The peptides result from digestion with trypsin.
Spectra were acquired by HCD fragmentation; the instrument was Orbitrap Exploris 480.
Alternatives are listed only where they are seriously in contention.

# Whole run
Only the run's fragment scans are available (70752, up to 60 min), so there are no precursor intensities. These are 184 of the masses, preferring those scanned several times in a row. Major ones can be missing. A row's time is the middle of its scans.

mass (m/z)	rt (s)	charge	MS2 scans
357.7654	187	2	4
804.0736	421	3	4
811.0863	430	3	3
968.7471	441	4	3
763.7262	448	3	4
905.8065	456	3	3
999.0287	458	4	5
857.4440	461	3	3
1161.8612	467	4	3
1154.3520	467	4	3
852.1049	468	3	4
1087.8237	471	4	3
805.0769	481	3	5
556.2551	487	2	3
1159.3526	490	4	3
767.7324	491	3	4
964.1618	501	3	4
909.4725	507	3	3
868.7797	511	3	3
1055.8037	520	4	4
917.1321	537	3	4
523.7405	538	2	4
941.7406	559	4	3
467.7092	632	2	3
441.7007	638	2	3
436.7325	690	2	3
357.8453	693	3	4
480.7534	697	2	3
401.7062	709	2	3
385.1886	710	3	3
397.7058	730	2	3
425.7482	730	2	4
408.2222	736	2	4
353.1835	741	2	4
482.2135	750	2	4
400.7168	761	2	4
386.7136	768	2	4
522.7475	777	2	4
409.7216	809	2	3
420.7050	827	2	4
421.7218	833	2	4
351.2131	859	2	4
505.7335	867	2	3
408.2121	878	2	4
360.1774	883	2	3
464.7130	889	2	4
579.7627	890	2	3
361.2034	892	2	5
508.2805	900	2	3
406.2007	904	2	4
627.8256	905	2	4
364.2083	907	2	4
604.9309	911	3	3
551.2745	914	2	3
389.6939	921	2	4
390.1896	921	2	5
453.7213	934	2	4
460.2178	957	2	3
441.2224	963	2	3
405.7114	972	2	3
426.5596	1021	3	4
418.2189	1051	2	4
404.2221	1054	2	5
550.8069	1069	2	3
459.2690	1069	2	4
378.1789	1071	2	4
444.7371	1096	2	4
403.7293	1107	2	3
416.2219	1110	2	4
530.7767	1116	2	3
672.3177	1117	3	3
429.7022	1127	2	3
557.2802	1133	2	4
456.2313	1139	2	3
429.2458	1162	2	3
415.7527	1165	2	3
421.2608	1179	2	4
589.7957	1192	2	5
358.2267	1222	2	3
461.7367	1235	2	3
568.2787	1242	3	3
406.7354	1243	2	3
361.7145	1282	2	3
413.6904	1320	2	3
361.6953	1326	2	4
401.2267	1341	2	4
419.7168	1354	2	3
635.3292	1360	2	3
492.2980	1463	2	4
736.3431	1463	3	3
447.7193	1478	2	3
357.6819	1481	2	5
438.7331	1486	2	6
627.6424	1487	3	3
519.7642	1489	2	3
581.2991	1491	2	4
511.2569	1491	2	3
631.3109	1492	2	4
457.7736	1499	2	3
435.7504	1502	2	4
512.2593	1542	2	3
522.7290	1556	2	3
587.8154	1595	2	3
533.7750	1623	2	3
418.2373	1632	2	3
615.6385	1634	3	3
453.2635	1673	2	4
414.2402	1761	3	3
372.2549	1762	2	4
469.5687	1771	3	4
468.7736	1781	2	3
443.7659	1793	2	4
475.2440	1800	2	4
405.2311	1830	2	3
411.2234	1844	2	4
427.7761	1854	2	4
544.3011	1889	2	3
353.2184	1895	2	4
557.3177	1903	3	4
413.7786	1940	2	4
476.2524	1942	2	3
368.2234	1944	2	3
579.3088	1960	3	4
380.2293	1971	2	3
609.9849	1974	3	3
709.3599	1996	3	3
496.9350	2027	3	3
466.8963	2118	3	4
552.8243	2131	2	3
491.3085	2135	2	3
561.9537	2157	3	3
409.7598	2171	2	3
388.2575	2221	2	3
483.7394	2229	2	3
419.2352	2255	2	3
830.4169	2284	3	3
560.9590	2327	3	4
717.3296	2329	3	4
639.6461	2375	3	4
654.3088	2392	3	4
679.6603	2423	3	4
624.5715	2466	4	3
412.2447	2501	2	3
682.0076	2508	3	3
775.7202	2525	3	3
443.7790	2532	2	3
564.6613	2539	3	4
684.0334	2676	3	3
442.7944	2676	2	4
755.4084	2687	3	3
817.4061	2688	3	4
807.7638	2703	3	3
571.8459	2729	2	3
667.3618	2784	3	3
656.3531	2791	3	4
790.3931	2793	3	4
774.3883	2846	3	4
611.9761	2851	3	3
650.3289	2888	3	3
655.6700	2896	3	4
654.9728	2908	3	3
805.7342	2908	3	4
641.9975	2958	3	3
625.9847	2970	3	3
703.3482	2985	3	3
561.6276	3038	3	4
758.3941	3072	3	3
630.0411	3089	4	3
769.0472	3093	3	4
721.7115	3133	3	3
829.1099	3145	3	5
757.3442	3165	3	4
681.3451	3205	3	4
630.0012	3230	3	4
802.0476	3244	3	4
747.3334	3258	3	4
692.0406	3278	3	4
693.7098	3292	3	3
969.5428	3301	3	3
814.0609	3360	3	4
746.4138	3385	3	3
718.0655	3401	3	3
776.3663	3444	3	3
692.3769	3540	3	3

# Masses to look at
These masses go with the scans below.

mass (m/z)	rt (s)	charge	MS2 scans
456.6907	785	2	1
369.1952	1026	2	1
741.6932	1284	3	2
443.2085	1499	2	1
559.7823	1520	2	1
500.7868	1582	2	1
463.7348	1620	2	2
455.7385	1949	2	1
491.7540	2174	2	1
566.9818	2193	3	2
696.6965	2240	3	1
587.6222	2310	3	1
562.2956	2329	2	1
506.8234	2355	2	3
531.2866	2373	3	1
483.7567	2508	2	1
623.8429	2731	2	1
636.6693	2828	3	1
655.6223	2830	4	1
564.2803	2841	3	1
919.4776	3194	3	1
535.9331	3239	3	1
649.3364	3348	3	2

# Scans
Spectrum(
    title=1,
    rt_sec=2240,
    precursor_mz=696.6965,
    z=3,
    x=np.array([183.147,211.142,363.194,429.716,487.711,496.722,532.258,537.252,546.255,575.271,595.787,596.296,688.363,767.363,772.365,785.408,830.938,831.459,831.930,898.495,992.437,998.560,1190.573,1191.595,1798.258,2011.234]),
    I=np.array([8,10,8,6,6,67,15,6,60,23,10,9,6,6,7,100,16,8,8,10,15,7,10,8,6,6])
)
First choice: ERPEHDIDVVIPIPDTSR, probable, 90%
Ions assigned:
mz,ion
183.147,IP-CO internal
211.142,IP internal
363.194,y3
487.711,b8-H2O++
496.722,b8++
537.252,b9-H2O++
546.255,b9++
575.271,y5
595.787,b10++
688.363,y6
785.408,y7
898.495,y8
992.437,b8
1190.573,b10

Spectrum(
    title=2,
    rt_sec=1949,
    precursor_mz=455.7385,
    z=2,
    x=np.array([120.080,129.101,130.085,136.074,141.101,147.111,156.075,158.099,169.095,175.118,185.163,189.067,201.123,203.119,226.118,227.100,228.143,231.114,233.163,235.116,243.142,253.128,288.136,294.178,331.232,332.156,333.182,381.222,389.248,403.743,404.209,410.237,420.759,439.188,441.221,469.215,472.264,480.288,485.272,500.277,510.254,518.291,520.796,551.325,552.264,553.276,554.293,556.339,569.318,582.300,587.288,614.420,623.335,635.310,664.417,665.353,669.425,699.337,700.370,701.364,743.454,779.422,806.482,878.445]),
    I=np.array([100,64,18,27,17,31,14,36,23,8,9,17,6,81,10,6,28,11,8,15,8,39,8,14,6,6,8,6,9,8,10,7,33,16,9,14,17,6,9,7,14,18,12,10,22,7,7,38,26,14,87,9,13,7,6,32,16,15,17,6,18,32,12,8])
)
First choice: MGVISEFK, likely, 70% or MGVLSEFK, unlikely, 25%
Ions assigned (first sequence):
mz,ion
120.080,F immonium
129.101,y1-H2O
130.085,y1-NH3
147.111,y1
189.067,b2
288.136,b3
294.178,y2
510.254,y4
623.335,y5
779.422,y7
Probable co-eluting peptide: RAPFDLFENKK/3 at m/z 455.58, with b2 228.143, y3 389.248, b4 472.264, y4 518.291, b5 587.288, y5 665.353, b6 700.370

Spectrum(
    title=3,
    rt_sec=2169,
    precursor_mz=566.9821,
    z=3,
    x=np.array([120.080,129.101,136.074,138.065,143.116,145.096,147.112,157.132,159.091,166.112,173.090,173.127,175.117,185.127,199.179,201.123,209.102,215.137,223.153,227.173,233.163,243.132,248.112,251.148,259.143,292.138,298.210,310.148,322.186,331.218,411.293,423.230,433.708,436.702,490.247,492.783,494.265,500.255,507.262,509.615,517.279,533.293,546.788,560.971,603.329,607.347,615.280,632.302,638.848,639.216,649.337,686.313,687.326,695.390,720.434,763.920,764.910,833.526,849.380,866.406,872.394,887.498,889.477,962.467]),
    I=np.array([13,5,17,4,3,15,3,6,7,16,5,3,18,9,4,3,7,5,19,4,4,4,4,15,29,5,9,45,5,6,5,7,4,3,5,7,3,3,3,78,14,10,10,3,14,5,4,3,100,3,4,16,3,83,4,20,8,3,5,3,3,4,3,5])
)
First choice: TAHIALLLYADGERR, confident, 99%
Ions assigned:
mz,ion
136.074,Y immonium
145.096,a2
157.132,IA-CO internal
166.112,y2++
173.090,b2
175.117,y1
185.127,IA internal
199.179,LL-CO internal
209.102,AH internal
223.153,HI-CO internal
227.173,LL internal
251.148,HI internal
259.143,y4++
292.138,b3-H2O
298.210,IAL internal
310.148,b3
322.186,AHI internal
331.218,y2
411.293,IALL internal
423.230,b4
433.708,y7++
490.247,y8++
494.265,b5
500.255,y4-NH3
509.615,y13+++
517.279,y4
533.293,y14+++
546.788,y9++
560.971,p-H2O+++
603.329,y10++
607.347,b6
615.280,y5-NH3
632.302,y5
638.848,y11++
686.313,y6-NH3
695.390,y12++
720.434,b7
763.920,y13++
849.380,y7-NH3
866.406,y7
962.467,y8-NH3

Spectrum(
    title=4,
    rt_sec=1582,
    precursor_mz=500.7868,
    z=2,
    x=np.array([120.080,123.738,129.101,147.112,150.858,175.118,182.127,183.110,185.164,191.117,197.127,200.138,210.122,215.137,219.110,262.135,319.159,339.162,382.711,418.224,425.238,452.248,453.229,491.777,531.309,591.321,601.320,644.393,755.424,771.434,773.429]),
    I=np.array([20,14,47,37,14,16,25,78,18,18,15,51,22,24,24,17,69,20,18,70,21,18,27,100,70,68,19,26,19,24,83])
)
First choice: QVEIIVGDK, confident, 99%
Ions assigned:
mz,ion
129.101,y1-H2O
147.112,y1
200.138,a2
210.122,b2-H2O
262.135,y2
319.159,y3
339.162,b3-H2O
418.224,y4
452.248,b4-H2O
453.229,b4-NH3
491.777,p-H2O++
531.309,y5
644.393,y6
755.424,y7-H2O
773.429,y7

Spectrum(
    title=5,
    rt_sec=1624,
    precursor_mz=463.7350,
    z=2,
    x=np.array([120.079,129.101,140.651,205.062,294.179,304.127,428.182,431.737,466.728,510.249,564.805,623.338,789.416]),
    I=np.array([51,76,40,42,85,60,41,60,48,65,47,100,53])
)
First choice: M[+15.9949]GVISEFK, likely, 70% or M[+15.9949]GVLSEFK, unlikely, 25%
Ions assigned (first sequence):
mz,ion
120.079,F immonium
129.101,y1-H2O
205.062,b2
294.179,y2
304.127,b3
510.249,y4
623.338,y5

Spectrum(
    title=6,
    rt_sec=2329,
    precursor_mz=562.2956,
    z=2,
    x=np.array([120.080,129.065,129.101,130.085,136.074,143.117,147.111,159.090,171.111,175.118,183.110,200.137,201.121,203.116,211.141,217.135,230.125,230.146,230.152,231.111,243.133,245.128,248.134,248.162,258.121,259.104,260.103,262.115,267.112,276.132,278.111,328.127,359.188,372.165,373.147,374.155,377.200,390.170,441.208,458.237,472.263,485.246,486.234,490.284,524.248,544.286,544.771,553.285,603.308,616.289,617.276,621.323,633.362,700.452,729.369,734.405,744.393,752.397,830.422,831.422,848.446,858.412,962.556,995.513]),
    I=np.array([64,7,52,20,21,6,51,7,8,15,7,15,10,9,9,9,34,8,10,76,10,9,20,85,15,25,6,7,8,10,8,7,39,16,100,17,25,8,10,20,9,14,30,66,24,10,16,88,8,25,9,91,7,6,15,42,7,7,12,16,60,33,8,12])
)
First choice: QFNLMLETK, confident, 99%
Ions assigned:
mz,ion
120.080,F immonium
129.101,y1-H2O
130.085,y1-NH3
147.111,y1
217.135,LM-CO internal
230.146,y2-H2O
243.133,LE internal
245.128,LM internal
248.134,a2
248.162,y2
258.121,b2-H2O
259.104,b2-NH3
262.115,FN internal
276.132,b2
359.188,y3-H2O
372.165,b3-H2O
373.147,b3-NH3
377.200,y3
390.170,b3
485.246,b4-H2O
486.234,b4-NH3
490.284,y4
553.285,p-H2O++
603.308,y5-H2O
616.289,b5-H2O
621.323,y5
729.369,b6-H2O
734.405,y6
831.422,y7-NH3
848.446,y7
858.412,b7-H2O
995.513,y8

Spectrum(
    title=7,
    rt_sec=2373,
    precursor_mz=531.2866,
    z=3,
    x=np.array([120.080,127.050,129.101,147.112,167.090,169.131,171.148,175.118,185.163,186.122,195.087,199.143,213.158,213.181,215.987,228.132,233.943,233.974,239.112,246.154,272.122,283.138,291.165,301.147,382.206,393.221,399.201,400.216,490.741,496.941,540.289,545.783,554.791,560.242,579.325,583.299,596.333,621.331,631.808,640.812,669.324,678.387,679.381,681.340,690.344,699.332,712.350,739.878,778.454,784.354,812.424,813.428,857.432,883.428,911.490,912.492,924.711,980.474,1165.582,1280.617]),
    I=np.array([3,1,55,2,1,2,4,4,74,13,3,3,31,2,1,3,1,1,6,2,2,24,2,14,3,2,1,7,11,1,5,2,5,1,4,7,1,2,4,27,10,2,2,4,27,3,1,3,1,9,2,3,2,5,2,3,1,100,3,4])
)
First choice: IVVN[+0.9840]GKPVDEFFAR, confident, 99%
Ions assigned:
mz,ion
120.080,F immonium
171.148,VV-CO internal
175.118,y1
185.163,a2
186.122,GK internal
199.143,VV internal
213.158,b2
246.154,y2
272.122,VN[+0.9840]G internal
301.147,N[+0.9840]GK internal
393.221,y3
400.216,VN[+0.9840]GK internal
490.741,y8++
540.289,y4
545.783,y9-H2O++
554.791,y9++
583.299,y10++
631.808,y11-H2O++
640.812,y11++
669.324,y5
681.340,y12-H2O++
690.344,y12++
739.878,y13++
784.354,y6
883.428,y7
980.474,y8
1165.582,y10
1280.617,y11

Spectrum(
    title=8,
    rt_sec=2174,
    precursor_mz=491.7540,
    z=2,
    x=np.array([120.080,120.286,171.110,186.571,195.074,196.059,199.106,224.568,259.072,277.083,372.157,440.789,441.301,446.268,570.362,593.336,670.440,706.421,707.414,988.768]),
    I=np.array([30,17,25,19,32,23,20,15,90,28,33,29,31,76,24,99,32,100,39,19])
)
First choice: EM[+15.9949]LFSALR, probable, 90%
Ions assigned:
mz,ion
120.080,F immonium
259.072,b2-H2O
277.083,b2
372.157,b3-H2O
446.268,y4
593.336,y5
706.421,y6

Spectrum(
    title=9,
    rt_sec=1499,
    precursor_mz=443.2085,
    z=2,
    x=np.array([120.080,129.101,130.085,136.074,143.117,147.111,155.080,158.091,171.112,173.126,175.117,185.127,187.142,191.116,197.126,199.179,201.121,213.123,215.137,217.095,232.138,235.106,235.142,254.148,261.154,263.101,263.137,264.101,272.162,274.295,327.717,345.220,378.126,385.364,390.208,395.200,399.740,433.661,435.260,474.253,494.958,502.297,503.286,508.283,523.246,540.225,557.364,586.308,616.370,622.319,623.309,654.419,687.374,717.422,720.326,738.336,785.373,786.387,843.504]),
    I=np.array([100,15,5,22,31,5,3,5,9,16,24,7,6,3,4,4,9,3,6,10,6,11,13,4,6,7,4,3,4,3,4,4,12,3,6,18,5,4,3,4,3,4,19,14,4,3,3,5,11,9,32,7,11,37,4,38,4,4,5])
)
First choice: FDDIYGR, confident, 99%
Ions assigned:
mz,ion
120.080,F immonium
136.074,Y immonium
158.091,y1-NH3
175.117,y1
232.138,y2
235.106,a2
263.101,b2
378.126,b3
395.200,y3
508.283,y4
623.309,y5
720.326,y6-H2O
738.336,y6

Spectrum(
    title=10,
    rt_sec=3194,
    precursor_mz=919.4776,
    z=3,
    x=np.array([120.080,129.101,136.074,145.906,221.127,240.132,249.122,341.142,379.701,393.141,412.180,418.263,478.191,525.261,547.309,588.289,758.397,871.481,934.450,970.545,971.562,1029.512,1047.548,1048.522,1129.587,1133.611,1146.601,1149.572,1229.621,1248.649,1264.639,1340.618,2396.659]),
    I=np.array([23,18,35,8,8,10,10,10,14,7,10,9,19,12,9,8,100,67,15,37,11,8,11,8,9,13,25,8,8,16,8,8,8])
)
First choice: EKYGLDVELVTFNDYVLPNEALSK, probable, 90%
Ions assigned:
mz,ion
120.080,F immonium
129.101,y1-H2O
136.074,Y immonium
221.127,TF-CO internal
240.132,b2-H2O
249.122,TF internal
341.142,PNE internal
379.701,y7++
412.180,PNEA internal
418.263,y4
478.191,TFND internal
525.261,PNEAL internal
547.309,y5
758.397,y7
871.481,y8
934.450,b8
970.545,y9
1029.512,b9-H2O
1047.548,b9
1048.522,b18++
1129.587,b10-NH3
1133.611,y10
1146.601,b10
1229.621,b11-H2O
1248.649,y11

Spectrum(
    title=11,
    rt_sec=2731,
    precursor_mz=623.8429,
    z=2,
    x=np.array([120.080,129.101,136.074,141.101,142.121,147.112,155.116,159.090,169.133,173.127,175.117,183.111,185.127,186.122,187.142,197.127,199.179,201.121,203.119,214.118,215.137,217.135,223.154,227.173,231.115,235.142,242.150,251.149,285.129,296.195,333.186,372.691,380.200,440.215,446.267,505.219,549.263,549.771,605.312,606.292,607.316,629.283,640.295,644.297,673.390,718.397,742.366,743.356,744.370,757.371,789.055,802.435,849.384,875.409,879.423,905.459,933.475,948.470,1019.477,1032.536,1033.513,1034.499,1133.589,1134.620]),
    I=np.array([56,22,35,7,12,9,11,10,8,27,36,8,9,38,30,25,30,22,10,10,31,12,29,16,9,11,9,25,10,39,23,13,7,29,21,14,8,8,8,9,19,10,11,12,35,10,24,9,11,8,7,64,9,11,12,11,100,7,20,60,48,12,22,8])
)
First choice: LTVMENLLTGR, confident, 99%
Ions assigned:
mz,ion
175.117,y1
187.142,a2
197.127,b2-H2O
215.137,b2
296.195,b3-H2O
333.186,y3
446.267,y4
673.390,y6
802.435,y7
933.475,y8
1032.536,y9
1133.589,y10

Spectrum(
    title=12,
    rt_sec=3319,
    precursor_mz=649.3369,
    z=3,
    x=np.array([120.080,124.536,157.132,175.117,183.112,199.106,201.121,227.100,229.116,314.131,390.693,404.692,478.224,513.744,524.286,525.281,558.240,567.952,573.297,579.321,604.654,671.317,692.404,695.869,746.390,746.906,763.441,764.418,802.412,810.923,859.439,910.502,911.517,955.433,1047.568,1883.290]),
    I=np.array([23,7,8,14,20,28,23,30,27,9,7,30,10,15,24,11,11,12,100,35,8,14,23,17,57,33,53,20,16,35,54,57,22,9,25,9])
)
First choice: LDPETTELHFALGSLFR, confident, 99%
Ions assigned:
mz,ion
120.080,F immonium
175.117,y1
199.106,PE-CO internal
201.121,a2
227.100,PE internal
229.116,b2
524.286,y9++
558.240,PETTE internal
573.297,y15+++
579.321,y5
671.317,PETTEL internal
692.404,y6
695.869,y12++
746.390,y13++
763.441,y7
802.412,y14-NH3++
810.923,y14++
859.439,y15++
910.502,y8
1047.568,y9

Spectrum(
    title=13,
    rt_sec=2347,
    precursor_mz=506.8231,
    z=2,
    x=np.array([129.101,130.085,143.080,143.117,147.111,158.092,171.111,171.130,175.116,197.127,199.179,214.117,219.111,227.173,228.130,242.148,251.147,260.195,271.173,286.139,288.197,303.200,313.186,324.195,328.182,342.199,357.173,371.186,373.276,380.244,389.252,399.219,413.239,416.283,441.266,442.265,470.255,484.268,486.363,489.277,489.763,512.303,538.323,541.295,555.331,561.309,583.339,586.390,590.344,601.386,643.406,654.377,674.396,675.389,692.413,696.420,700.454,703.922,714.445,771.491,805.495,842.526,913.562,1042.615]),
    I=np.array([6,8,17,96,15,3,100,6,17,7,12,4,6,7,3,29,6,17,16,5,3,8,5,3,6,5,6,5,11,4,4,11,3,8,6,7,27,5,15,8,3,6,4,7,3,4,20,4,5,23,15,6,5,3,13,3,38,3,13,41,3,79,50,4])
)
First choice: VAAAVDLIIK, confident, 99%
Ions assigned:
mz,ion
129.101,y1-H2O
130.085,y1-NH3
143.080,AA internal
143.117,a2
147.111,y1
171.111,b2
214.117,AAA internal
242.148,b3
260.195,y2
286.139,AVD internal
313.186,b4
328.182,VDL internal
342.199,DLI internal
357.173,AAVD internal
373.276,y3
399.219,AVDL internal
441.266,VDLI internal
486.363,y4
601.386,y5
700.454,y6
771.491,y7
842.526,y8
913.562,y9
Probable co-eluting peptide: LLIHQSLAGGIIGVK/3 at m/z 506.98, with b2 227.173, y3 303.200, y4 416.283, y6 586.390, y7 643.406, y8 714.445, y11 1042.615

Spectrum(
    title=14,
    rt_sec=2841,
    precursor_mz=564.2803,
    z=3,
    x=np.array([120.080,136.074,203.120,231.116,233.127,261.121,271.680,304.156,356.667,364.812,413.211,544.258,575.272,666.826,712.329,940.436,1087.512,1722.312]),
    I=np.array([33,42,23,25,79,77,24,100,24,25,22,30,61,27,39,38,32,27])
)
First choice: PYVMLFDLHGVDER, confident, 99%
Ions assigned:
mz,ion
120.080,F immonium
136.074,Y immonium
233.127,a2
261.121,b2
304.156,y2
356.667,y6++
413.211,y7++
544.258,y9++
575.272,y5
712.329,y6
940.436,y8
1087.512,y9

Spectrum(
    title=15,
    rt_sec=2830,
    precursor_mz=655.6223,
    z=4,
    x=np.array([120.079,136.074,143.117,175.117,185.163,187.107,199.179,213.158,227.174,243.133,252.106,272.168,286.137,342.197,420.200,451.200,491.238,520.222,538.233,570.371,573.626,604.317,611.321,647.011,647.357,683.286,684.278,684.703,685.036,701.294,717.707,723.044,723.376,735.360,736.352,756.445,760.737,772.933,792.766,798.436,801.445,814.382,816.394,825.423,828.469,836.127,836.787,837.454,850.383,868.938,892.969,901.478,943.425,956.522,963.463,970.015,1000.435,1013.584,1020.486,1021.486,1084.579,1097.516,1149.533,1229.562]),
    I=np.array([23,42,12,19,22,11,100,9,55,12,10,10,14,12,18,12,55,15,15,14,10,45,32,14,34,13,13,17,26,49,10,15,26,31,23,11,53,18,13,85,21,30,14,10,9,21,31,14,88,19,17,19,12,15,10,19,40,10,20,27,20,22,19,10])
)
First choice: LLILDLHQEPLLHQEAWGLKPR, confident, 99%
Ions assigned:
mz,ion
175.117,y1
199.179,a2
227.174,b2
272.168,y2
342.197,ILD internal
570.371,y5
611.321,y10++
647.011,y16+++
684.703,y17+++
685.036,y17+++ isotope
723.044,y18+++
723.376,y18+++ isotope
756.445,y6
760.737,y19+++
772.933,y13++
798.436,y20+++
836.127,y21+++
837.454,y14++
892.969,y15-NH3++
901.478,y15++
956.522,y8
970.015,y16++
1084.579,y9
Probable co-eluting peptide: HNAQSYIEGIDMLANMR/3 at m/z 654.98, with b2 252.106, y3 420.200, b4 451.200, y4 491.238, b5 538.233, y5 604.317, b6 701.294, y6 735.360, b7 814.382, y7 850.383, y8 963.463, b9 1000.435, y9 1020.486, y10 1149.533

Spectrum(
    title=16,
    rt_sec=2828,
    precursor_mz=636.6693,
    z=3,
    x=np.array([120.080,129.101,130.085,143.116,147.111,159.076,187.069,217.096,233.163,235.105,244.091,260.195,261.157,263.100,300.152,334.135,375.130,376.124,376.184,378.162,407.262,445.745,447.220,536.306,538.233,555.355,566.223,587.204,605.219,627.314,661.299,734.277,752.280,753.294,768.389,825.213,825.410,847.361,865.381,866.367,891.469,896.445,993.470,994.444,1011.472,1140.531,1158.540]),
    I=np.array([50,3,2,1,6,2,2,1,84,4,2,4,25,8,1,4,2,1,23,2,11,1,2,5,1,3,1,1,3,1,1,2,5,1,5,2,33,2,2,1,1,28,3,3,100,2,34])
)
First choice: no peptide assigned

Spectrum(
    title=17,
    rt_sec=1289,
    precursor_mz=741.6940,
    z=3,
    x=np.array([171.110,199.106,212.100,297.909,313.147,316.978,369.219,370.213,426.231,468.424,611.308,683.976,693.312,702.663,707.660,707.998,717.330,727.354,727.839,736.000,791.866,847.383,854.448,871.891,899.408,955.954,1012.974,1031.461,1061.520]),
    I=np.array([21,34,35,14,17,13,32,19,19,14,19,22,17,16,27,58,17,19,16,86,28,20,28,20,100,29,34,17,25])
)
First choice: TPNLSQEEQQDVDKNQPPR, confident, 99%
Ions assigned:
mz,ion
171.110,a2
199.106,b2
212.100,PN internal
313.147,b3
369.219,y3
370.213,y6++
426.231,b4
727.354,y12++
736.000,p-NH3+++
791.866,y13++
847.383,y14-NH3++
854.448,y7
899.408,b8
955.954,y16++
1012.974,y17++
1061.520,y18++

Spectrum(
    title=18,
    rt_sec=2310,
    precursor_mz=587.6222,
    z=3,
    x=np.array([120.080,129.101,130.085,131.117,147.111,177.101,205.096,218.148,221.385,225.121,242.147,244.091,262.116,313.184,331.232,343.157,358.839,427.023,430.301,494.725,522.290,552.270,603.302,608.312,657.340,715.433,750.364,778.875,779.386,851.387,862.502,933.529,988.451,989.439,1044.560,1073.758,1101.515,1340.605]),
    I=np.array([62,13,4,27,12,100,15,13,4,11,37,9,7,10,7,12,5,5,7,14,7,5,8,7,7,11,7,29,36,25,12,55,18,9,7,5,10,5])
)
First choice: GFGGEVLLHGANFDEAK, confident, 99%
Ions assigned:
mz,ion
120.080,F immonium
129.101,y1-H2O
130.085,y1-NH3
147.111,y1
177.101,a2
205.096,b2
218.148,y2
244.091,GGE internal
262.116,b3
343.157,GGEV internal
494.725,y9++
657.340,y12++
750.364,y14++
778.875,y15++
851.387,y8
988.451,y9
1101.515,y10
Probable co-eluting peptide: LQAFEGVVIAK/2 at m/z 587.84, with b2 242.147, b3 313.184, y3 331.232, y4 430.301, y7 715.433, y9 933.529

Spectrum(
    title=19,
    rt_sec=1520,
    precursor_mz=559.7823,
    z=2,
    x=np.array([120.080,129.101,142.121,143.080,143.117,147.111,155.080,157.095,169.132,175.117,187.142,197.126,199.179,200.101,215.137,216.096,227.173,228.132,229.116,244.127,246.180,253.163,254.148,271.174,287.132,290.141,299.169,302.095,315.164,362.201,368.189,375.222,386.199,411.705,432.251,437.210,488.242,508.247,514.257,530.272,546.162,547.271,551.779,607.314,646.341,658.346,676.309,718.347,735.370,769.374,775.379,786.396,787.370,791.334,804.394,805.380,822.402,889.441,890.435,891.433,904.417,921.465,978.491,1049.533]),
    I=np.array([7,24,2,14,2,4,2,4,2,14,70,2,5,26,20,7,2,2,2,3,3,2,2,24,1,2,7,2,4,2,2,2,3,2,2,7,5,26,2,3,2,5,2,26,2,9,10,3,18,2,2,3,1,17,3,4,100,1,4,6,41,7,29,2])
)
First choice: TILDEGDEVK, confident, 99%
Ions assigned:
mz,ion
129.101,y1-H2O
147.111,y1
187.142,a2
197.126,b2-H2O
215.137,b2
246.180,y2
302.095,DEG internal
375.222,y3
547.271,y5
676.309,y6
791.334,y7
904.417,y8

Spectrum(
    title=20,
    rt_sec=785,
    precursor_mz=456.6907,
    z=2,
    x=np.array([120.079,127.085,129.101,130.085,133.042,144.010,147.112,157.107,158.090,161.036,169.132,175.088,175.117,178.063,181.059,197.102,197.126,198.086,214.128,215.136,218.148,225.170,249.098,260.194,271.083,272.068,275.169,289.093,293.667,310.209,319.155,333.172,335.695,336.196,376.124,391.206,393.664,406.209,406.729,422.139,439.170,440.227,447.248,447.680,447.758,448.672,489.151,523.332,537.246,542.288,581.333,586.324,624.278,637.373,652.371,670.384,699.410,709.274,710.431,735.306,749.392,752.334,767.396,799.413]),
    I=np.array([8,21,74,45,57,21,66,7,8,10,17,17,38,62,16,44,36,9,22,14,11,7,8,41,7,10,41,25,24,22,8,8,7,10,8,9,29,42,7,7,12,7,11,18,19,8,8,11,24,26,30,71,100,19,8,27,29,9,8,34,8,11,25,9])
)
First choice: C[+57.0215]QSMMGAK, confident, 99%
Ions assigned:
mz,ion
129.101,y1-H2O
130.085,y1-NH3
133.042,a1
147.112,y1
218.148,y2
271.083,b2-H2O
272.068,b2-NH3
275.169,y3
289.093,b2
376.124,b3
406.209,y4
447.680,p-H2O++
489.151,b4-H2O
537.246,y5
624.278,y6
735.306,y7-NH3
752.334,y7

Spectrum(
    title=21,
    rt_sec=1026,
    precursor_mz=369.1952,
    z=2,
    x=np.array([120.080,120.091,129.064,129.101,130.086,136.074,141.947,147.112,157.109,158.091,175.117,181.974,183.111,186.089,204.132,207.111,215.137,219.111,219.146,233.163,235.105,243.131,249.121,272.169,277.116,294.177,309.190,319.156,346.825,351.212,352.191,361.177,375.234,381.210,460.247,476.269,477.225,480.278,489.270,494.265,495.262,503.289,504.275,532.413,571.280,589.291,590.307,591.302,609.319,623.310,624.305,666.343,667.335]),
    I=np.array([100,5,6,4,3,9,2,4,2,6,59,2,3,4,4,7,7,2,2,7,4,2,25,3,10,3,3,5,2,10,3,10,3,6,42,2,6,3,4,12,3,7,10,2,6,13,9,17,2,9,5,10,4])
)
First choice: AGEVSFK, confident, 98%
Ions assigned:
mz,ion
120.080,F immonium
129.064,b2
129.101,y1-H2O
130.086,y1-NH3
147.112,y1
294.177,y2
381.210,y3
480.278,y4
609.319,y5
666.343,y6

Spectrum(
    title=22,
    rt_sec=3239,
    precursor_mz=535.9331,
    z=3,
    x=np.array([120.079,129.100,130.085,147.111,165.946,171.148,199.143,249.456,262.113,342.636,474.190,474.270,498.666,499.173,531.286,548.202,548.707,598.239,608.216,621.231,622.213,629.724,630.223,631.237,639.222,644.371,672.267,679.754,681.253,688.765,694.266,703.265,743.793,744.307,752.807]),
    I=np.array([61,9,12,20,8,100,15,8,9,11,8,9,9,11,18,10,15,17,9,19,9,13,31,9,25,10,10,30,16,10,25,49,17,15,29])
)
First choice: unknown

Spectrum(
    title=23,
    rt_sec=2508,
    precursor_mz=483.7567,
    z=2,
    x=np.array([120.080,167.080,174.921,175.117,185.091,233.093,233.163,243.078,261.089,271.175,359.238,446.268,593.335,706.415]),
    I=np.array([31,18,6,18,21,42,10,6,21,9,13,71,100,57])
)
Relative to scan 8, this peptide measures about 15.99 Da lighter. Recurring here: that scan's y4, y5 and y6. Shifted by that mass: that scan's b2 to 261.089.
First choice: EMLFSALR, confident, 99%
Ions assigned:
mz,ion
120.080,F immonium
175.117,y1
233.093,a2
243.078,b2-H2O
261.089,b2
271.175,y2-NH3
359.238,y3
446.268,y4
593.335,y5
706.415,y6

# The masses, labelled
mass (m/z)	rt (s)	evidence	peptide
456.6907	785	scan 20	C[+57.0215]QSMMGAK
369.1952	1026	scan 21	AGEVSFK
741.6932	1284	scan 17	TPNLSQEEQQDVDKNQPPR
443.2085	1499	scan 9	FDDIYGR
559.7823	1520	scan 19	TILDEGDEVK
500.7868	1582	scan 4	QVEIIVGDK
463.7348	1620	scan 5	M[+15.9949]GVISEFK (I or L uncertain)
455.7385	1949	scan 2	MGVISEFK (I or L uncertain)
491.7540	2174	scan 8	EM[+15.9949]LFSALR
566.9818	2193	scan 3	TAHIALLLYADGERR
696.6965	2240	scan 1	ERPEHDIDVVIPIPDTSR
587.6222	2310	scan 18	GFGGEVLLHGANFDEAK
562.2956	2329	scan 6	QFNLMLETK
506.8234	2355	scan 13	VAAAVDLIIK
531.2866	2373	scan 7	IVVN[+0.9840]GKPVDEFFAR
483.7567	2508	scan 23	EMLFSALR
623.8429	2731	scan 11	LTVMENLLTGR
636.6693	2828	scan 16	no label
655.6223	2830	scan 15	LLILDLHQEPLLHQEAWGLKPR
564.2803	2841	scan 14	PYVMLFDLHGVDER
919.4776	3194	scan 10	EKYGLDVELVTFNDYVLPNEALSK
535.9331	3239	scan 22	no label
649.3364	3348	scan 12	LDPETTELHFALGSLFR